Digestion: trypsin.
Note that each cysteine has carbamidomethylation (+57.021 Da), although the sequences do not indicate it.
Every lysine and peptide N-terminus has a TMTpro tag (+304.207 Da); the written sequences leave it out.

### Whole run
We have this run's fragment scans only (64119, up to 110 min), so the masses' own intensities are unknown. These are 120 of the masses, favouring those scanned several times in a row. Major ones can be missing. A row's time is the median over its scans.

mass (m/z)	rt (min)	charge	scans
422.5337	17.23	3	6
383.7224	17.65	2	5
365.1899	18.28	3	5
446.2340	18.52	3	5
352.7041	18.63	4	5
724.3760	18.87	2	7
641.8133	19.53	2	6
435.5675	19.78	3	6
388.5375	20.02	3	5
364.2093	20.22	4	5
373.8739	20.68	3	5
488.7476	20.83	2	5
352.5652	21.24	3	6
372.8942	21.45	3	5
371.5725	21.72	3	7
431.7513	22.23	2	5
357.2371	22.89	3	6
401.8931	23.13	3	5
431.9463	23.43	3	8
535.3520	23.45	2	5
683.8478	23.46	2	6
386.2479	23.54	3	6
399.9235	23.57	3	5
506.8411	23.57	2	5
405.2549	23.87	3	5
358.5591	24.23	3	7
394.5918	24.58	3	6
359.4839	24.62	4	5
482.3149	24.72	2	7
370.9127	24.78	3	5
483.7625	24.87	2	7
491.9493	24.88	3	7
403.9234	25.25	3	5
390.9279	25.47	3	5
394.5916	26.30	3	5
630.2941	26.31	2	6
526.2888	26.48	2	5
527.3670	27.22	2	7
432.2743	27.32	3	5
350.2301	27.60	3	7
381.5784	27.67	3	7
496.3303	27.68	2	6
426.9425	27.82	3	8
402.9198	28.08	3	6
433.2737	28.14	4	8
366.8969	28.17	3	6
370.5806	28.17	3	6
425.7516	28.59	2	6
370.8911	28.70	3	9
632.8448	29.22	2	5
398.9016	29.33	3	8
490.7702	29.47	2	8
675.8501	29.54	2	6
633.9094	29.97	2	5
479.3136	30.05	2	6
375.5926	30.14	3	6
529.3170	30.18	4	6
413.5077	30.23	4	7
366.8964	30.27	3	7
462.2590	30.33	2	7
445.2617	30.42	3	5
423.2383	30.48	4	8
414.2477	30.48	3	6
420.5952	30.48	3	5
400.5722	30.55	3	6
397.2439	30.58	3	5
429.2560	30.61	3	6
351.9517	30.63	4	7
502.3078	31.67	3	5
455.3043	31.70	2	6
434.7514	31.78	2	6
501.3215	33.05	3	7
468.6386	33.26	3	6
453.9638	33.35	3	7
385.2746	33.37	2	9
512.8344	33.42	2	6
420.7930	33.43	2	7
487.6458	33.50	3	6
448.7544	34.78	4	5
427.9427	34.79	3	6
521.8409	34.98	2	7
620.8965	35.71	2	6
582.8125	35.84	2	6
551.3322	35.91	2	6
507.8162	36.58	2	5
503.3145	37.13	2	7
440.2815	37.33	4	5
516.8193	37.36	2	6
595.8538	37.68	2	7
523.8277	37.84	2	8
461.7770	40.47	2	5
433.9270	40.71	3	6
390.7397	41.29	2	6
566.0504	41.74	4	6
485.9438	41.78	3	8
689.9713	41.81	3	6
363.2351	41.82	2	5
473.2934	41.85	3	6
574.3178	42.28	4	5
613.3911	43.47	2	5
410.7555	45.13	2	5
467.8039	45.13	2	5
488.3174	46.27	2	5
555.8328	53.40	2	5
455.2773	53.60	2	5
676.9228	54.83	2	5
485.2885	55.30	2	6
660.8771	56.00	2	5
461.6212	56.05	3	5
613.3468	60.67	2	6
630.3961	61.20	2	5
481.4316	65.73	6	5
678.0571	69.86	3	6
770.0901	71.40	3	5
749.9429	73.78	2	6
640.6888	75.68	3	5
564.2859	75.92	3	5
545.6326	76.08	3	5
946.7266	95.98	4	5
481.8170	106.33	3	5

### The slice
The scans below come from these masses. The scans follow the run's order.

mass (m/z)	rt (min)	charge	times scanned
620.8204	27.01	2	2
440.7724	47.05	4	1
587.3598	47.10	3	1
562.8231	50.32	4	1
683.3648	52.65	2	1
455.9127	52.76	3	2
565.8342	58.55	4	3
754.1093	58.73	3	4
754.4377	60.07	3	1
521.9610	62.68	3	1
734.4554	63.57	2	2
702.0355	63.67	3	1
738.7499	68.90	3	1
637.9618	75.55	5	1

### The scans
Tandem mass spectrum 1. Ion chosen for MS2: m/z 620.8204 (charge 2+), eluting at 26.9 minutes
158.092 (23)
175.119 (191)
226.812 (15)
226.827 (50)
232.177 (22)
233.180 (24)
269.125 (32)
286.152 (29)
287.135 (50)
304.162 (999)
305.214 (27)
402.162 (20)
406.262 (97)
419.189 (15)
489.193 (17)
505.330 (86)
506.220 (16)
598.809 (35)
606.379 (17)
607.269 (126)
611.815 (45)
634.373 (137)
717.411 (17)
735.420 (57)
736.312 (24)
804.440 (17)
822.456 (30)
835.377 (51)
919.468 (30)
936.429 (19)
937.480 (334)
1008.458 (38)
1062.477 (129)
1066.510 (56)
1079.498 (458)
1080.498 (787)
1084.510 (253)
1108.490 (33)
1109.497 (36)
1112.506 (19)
Matched peaks:
- 175.119: y1 +R
- 304.162: y2 +E
- 419.189: y3 +D
- 506.220: y4 +S
- 607.269: y5 +T
- 736.312: y6 +E
- 835.377: y7 +V
- 406.262: b1 +T
- 505.330: b2 +V
- 634.373: b3 +E
- 735.420: b4 +T
- 822.456: b5 +S
- 937.480: b6 +D
- 158.092: y1-17
- 286.152: y2-18
- 287.135: y2-17
- 402.162: y3-17
- 489.193: y4-17
- 717.411: b4-18
- 804.440: b5-18
- 919.468: b6-18
- 606.379: a3
- 611.815: precursor-18^2
- 305.214: cleaved tag
Assignment: TVETSDER, 99%

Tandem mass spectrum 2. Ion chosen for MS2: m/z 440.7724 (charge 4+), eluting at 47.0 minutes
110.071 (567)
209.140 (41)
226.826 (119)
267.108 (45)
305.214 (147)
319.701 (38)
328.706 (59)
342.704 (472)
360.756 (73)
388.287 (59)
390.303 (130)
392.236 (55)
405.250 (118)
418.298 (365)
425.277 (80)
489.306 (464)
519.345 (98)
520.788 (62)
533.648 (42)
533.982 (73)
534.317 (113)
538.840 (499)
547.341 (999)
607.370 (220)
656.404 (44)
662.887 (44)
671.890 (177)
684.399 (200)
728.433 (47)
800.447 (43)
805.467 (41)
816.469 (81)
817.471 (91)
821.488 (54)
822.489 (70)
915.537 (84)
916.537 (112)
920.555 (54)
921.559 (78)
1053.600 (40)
Matched peaks:
- 360.756: y3^2 +LKR
- 425.277: y4^2 +E
- 489.306: y5^2 +Q
- 538.840: y6^2 +V
- 607.370: y7^2 +H
- 405.250: y7^3
- 671.890: y8^2 +E
- 418.298: b1 +I
- 547.341: b2 +E
- 684.399: b3 +H
- 342.704: b3^2
- 392.236: b4^2 +V
- 520.788: b6^2 +QE
- 662.887: y8-18^2
- 390.303: a1
- 519.345: a2
- 656.404: a3
- 267.108: int. EH
- 110.071: H immonium
- 305.214: cleaved tag
Assignment: IEHVQELKR, 99%

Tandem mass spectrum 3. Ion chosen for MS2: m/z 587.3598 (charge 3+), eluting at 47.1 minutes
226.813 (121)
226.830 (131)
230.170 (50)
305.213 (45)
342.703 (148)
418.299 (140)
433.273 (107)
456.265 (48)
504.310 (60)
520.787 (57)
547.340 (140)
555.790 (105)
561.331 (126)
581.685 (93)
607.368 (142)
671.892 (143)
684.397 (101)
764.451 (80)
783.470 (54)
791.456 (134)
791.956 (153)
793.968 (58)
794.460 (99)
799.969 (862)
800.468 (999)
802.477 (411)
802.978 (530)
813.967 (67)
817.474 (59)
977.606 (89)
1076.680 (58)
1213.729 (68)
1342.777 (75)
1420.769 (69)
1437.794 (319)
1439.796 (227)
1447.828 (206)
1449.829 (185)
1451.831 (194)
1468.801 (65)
Same neutral mass as scan 2, in a different charge state and at about the same time. Shared peaks include scan 2's b1, b2, b3, b3^2, b6^2, y7^2 and y8^2.
Matched peaks:
- 977.606: y5
- 1076.680: y6 +V
- 1213.729: y7 +H
- 607.368: y7^2
- 1342.777: y8 +E
- 671.892: y8^2
- 418.299: b1 +I
- 547.340: b2 +E
- 684.397: b3 +H
- 342.703: b3^2
- 783.470: b4 +V
- 456.265: b5^2 +Q
- 520.787: b6^2 +E
- 581.685: precursor-17^3
- 305.213: cleaved tag
Assignment: IEHVQELKR, 99%

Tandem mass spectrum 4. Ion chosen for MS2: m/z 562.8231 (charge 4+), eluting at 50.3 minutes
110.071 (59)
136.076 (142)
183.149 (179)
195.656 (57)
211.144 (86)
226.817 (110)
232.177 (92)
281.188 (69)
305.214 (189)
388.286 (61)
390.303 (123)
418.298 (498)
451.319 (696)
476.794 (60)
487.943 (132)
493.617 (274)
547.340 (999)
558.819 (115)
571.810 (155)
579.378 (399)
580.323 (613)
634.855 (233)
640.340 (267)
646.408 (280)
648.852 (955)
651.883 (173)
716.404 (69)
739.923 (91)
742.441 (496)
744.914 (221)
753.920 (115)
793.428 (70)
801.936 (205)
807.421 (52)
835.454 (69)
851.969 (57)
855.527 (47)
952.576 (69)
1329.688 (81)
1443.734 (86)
Matched peaks:
- 451.319: y1 +K
- 579.378: y2 +Q
- 742.441: y3 +Y
- 855.527: y4 +L
- 952.576: y5 +P
- 476.794: y5^2
- 651.883: y8^2 +GRH
- 716.404: y9^2 +E
- 744.914: y10^2 +G
- 801.936: y11^2 +N
- 418.298: b1 +I
- 547.340: b2 +E
- 646.408: b3 +V
- 580.323: b8^2
- 648.852: b9^2 +H
- 753.920: b11^2 +PL
- 835.454: b12^2 +Y
- 793.428: y11-17^2
- 571.810: b8-17^2
- 640.340: b9-17^2
- 390.303: a1
- 183.149: int. PL-28
- 211.144: int. PL
- 110.071: H immonium
- 136.076: Y immonium
- 305.214: cleaved tag
Assignment: IEVNGEGRHPLYQK, 99%

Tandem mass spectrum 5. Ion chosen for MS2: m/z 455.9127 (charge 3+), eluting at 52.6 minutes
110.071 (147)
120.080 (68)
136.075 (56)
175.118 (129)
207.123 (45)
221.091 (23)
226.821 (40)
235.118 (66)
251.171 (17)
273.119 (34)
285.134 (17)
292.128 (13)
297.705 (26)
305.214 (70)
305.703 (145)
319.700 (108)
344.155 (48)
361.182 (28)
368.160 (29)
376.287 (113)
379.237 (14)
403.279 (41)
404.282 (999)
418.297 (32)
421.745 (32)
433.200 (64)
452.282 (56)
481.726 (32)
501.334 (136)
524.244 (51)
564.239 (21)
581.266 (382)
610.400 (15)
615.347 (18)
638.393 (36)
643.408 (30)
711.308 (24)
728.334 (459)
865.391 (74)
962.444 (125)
Matched peaks:
- 175.118: y1 +R
- 361.182: y3 +AD
- 524.244: y4 +Y
- 581.266: y5 +G
- 728.334: y6 +F
- 865.391: y7 +H
- 433.200: y7^2
- 962.444: y8 +P
- 481.726: y8^2
- 404.282: b1 +V
- 501.334: b2 +P
- 638.393: b3 +H
- 319.700: b3^2
- 421.745: b5^2 +FG
- 273.119: y2-17
- 344.155: y3-17
- 564.239: y5-17
- 711.308: y6-17
- 376.287: a1
- 610.400: a3
- 207.123: int. PH-28
- 221.091: int. GY
- 235.118: int. PH
- 285.134: int. HF
- 292.128: int. GYA
- 368.160: int. FGY
- 110.071: H immonium
- 120.080: F immonium
- 136.075: Y immonium
- 305.214: cleaved tag
Assignment: VPHFGYADR, 99%

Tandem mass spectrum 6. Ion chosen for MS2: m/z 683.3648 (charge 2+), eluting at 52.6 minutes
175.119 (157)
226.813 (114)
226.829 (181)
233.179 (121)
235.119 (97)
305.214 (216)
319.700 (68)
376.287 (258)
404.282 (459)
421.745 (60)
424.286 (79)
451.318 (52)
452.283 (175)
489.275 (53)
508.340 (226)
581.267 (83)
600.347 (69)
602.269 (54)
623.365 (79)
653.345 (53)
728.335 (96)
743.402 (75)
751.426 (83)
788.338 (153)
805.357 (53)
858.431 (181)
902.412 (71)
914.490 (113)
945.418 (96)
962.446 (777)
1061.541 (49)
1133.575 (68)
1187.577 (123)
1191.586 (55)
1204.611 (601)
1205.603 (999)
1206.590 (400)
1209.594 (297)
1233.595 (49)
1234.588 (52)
The same neutral mass as scan 5, in a different charge state and at about the same time. Recurring here: that scan's b1, b5^2, y1, y5, y6 and y8.
Matched peaks:
- 175.119: y1 +R
- 581.267: y5
- 728.335: y6 +F
- 962.446: y8 +PH
- 404.282: b1 +V
- 421.745: b5^2
- 945.418: y8-17
- 376.287: a1
- 602.269: int. PHFGY
- 305.214: cleaved tag
Assignment: VPHFGYADR, 99%

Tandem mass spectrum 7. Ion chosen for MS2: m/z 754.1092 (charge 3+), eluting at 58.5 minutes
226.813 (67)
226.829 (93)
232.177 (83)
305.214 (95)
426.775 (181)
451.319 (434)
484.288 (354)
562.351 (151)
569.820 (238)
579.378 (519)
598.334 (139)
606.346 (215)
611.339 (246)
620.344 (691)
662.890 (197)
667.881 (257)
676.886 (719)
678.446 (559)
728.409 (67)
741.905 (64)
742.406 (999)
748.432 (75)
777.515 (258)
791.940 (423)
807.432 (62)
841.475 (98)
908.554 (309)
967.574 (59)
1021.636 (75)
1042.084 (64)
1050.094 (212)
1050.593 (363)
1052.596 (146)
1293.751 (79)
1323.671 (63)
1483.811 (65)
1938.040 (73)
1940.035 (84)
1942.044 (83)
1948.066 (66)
Matched peaks:
- 451.319: y1 +K
- 579.378: y2 +Q
- 678.446: y3 +V
- 777.515: y4 +V
- 908.554: y5 +M
- 1021.636: y6 +I
- 1293.751: y9 +GNT
- 426.775: b2^2 +KD
- 967.574: b3 +D
- 484.288: b3^2
- 569.820: b5^2 +GN
- 620.344: b6^2 +T
- 676.886: b7^2 +I
- 1483.811: b8 +M
- 742.406: b8^2
- 791.940: b9^2 +V
- 841.475: b10^2 +V
- 562.351: y2-17
- 611.339: b6-18^2
- 667.881: b7-18^2
- 748.432: precursor-17^3
- 305.214: cleaved tag
Assignment: KDDGNTIMVVQK, 99%

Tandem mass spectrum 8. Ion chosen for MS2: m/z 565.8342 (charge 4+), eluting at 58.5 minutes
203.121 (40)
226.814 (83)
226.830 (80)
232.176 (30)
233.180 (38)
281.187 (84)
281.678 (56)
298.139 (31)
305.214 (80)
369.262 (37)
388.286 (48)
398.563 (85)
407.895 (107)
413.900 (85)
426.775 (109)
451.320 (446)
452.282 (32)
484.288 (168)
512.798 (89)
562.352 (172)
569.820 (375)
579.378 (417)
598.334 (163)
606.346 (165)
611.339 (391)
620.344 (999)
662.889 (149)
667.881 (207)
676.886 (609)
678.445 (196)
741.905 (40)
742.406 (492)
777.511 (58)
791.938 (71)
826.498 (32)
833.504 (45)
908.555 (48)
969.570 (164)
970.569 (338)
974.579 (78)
The same neutral mass as scan 7, in a different charge state and at about the same time. The peaks in common include that scan's b7^2, b8^2, b9^2, y1, y2, y3, y4 and y5.
Matched peaks:
- 451.320: y1 +K
- 579.378: y2 +Q
- 678.445: y3 +V
- 777.511: y4 +V
- 908.555: y5 +M
- 369.262: b1^2 +K
- 426.775: b2^2 +D
- 484.288: b3^2 +D
- 512.798: b4^2 +G
- 569.820: b5^2 +N
- 620.344: b6^2 +T
- 676.886: b7^2 +I
- 742.406: b8^2 +M
- 791.938: b9^2 +V
- 562.352: y2-17
- 281.678: y2-17^2
- 611.339: b6-18^2
- 667.881: b7-18^2
- 305.214: cleaved tag
Assignment: KDDGNTIMVVQK, 99%

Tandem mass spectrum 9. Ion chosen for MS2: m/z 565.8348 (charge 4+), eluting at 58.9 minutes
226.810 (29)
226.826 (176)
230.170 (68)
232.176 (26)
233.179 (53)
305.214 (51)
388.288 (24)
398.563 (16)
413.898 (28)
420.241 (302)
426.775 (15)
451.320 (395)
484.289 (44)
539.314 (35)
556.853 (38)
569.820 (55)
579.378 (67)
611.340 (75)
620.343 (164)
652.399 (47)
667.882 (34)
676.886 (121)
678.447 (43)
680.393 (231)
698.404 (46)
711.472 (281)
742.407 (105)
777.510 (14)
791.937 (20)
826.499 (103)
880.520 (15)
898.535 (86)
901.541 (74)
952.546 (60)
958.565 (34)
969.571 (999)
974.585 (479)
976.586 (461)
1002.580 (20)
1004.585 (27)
The same precursor as scan 8 and at about the same time. Shared peaks include that scan's b6^2, b7^2, b8^2, b9^2, y1, y2, y3 and y4.
Matched peaks:
- 451.320: y1 +K
- 579.378: y2 +Q
- 678.447: y3 +V
- 777.510: y4 +V
- 426.775: b2^2 +KD
- 484.289: b3^2 +D
- 569.820: b5^2 +GN
- 620.343: b6^2 +T
- 676.886: b7^2 +I
- 742.407: b8^2 +M
- 791.937: b9^2 +V
- 611.340: b6-18^2
- 667.882: b7-18^2
- 305.214: cleaved tag
Assignment: KDDGNTIMVVQK, 99%

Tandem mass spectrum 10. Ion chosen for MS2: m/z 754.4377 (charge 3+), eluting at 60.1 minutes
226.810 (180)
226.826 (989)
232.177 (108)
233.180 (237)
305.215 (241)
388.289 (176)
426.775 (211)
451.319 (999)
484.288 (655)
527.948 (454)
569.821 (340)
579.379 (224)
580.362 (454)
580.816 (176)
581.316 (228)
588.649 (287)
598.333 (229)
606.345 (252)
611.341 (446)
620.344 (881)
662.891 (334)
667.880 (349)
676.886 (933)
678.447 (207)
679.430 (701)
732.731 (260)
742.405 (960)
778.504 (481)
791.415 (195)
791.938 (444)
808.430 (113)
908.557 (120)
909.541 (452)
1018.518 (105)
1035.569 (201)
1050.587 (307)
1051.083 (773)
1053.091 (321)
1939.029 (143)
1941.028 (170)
Against scan 9, the neutral mass is about 0.98 Da heavier. The peaks in common include scan 9's b2^2, b3^2, b5^2, b6^2, b7^2, b8^2, b9^2 and y1. Shifted by that mass: scan 9's y2 to 580.362, y3 to 679.430, y4 to 778.504.
Matched peaks:
- 451.319: y1 +K
- 580.362: y2 +Q(+0.98)
- 679.430: y3 +V
- 778.504: y4 +V
- 909.541: y5 +M
- 426.775: b2^2 +KD
- 484.288: b3^2 +D
- 569.821: b5^2 +GN
- 620.344: b6^2 +T
- 676.886: b7^2 +I
- 742.405: b8^2 +M
- 791.938: b9^2 +V
- 611.341: b6-18^2
- 667.880: b7-18^2
- 305.215: cleaved tag
Assignment: KDDGNTIMVVQ(+0.98)K, 99%

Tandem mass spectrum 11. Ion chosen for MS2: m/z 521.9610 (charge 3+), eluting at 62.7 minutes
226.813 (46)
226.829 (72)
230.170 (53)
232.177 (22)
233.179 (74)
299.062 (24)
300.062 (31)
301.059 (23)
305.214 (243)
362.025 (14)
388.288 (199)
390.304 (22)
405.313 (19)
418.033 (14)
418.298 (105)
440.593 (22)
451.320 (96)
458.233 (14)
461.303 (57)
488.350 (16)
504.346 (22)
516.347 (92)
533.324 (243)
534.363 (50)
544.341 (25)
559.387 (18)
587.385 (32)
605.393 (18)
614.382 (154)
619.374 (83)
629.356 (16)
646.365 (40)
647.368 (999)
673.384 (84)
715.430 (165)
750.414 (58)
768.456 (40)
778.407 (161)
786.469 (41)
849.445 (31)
Matched peaks:
- 614.382: y2 +KY
- 715.430: y3 +T
- 786.469: y4 +A
- 418.298: b1 +L
- 533.324: b2 +D
- 647.368: b3 +N
- 778.407: b4 +M
- 849.445: b5 +A
- 768.456: y4-18
- 629.356: b3-18
- 390.304: a1
- 619.374: a3
- 750.414: a4
- 587.385: int. ATK-18
- 605.393: int. ATK
- 305.214: cleaved tag
Assignment: LDNMATKY, 99%

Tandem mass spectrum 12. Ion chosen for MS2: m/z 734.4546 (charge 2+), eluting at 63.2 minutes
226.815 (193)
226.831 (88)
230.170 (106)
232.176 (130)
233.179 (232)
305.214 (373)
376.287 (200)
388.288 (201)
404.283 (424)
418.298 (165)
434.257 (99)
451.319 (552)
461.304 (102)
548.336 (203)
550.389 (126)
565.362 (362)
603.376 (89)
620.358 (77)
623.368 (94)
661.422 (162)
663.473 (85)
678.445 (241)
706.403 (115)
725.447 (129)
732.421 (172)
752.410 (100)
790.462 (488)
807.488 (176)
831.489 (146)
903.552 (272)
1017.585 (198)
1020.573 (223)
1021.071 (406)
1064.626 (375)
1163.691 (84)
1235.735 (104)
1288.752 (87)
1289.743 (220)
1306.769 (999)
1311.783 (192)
Matched peaks:
- 451.319: y1 +K
- 565.362: y2 +N
- 678.445: y3 +I
- 807.488: y4 +E
- 1064.626: y7 +GSL
- 404.283: b1 +V
- 461.304: b2 +G
- 548.336: b3 +S
- 661.422: b4 +L
- 790.462: b5 +E
- 903.552: b6 +I
- 1017.585: b7 +N
- 376.287: a1
- 725.447: precursor-18^2
- 305.214: cleaved tag
Assignment: VGSLEINK, 99%

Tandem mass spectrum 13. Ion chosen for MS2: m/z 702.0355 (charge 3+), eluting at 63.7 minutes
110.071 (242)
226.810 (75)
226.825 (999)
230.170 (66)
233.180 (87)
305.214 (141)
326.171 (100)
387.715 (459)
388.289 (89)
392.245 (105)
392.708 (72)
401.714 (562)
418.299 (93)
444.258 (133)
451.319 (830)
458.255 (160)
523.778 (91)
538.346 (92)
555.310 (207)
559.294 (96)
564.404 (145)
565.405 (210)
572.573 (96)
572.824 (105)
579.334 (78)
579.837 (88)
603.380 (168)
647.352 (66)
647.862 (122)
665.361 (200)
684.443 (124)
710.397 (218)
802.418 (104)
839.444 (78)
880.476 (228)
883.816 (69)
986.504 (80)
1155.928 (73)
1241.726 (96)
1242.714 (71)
Matched peaks:
- 451.319: y1 +K
- 538.346: y2 +S
- 710.397: y4 +GD
- 839.444: y5 +E
- 986.504: y6 +F
- 665.361: b3 +VCT
- 802.418: b4 +H
- 401.714: b4^2
- 458.255: b5^2 +I
- 523.778: b6^2 +M
- 559.294: b7^2 +A
- 647.352: b3-18
- 392.708: b4-18^2
- 110.071: H immonium
- 305.214: cleaved tag
Assignment: VCTHIMAFEGDSK isolated at M+1, 99%

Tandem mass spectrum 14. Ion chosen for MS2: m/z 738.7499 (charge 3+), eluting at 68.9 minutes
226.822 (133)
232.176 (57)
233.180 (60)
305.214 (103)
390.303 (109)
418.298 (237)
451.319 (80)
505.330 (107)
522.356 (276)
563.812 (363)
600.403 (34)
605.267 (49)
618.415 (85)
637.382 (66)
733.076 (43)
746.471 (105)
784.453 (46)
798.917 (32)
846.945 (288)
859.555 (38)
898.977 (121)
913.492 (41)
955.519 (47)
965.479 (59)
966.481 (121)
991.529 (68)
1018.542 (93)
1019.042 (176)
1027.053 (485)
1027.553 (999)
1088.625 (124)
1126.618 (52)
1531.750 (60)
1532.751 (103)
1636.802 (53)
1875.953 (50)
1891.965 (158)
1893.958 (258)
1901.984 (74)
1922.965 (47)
Matched peaks:
- 451.319: y1 +K
- 522.356: y2 +A
- 637.382: y3 +D
- 784.453: y4 +F
- 913.492: y5 +E
- 1126.618: y7 +GR
- 563.812: y7^2
- 798.917: y11^2
- 898.977: y13^2 +SI
- 418.298: b1 +I
- 505.330: b2 +S
- 618.415: b3 +I
- 746.471: b4 +Q
- 859.555: b5 +L
- 1088.625: b7 +ND
- 846.945: b12^2
- 600.403: b3-18
- 390.303: a1
- 733.076: precursor-17^3
- 305.214: cleaved tag
Assignment: ISIQLNDGREFDAK, 99%

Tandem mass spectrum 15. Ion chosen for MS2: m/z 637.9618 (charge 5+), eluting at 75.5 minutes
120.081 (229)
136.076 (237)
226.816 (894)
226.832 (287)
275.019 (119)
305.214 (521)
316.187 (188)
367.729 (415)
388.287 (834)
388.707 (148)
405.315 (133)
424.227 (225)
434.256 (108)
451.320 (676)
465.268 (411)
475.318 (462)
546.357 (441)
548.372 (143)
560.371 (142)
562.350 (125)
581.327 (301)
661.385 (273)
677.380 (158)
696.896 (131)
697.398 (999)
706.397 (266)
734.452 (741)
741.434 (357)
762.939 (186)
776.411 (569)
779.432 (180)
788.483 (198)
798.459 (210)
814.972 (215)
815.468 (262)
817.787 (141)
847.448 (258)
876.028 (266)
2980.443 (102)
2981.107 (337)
Matched peaks:
- 451.320: y1 +K
- 734.452: y3 +PW
- 367.729: y3^2
- 741.434: y7^2
- 814.972: y8^2 +F
- 475.318: b2 +GL
- 546.357: b3 +A
- 661.385: b4 +D
- 776.411: b5 +D
- 847.448: b6 +A
- 697.398: b8^2 +NK
- 817.787: b14^3
- 562.350: int. EK
- 677.380: int. DEK
- 120.081: F immonium
- 136.076: Y immonium
- 305.214: cleaved tag
- 815.468: y8^2+i
Assignment: GLADDANKYFDEKAPWK isolated at M+1, 99%

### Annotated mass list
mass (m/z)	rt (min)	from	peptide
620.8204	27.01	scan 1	TVETSDER
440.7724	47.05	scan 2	IEHVQELKR
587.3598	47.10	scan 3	IEHVQELKR
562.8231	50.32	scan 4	IEVNGEGRHPLYQK
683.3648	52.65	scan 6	VPHFGYADR
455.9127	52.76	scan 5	VPHFGYADR
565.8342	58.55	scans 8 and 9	KDDGNTIMVVQK
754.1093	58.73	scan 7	KDDGNTIMVVQK
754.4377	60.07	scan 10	KDDGNTIMVVQ(+0.98)K
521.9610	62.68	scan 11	LDNMATKY
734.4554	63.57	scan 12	VGSLEINK
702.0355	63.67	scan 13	VCTHIMAFEGDSK isolated at M+1
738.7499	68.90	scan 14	ISIQLNDGREFDAK
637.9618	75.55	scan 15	GLADDANKYFDEKAPWK isolated at M+1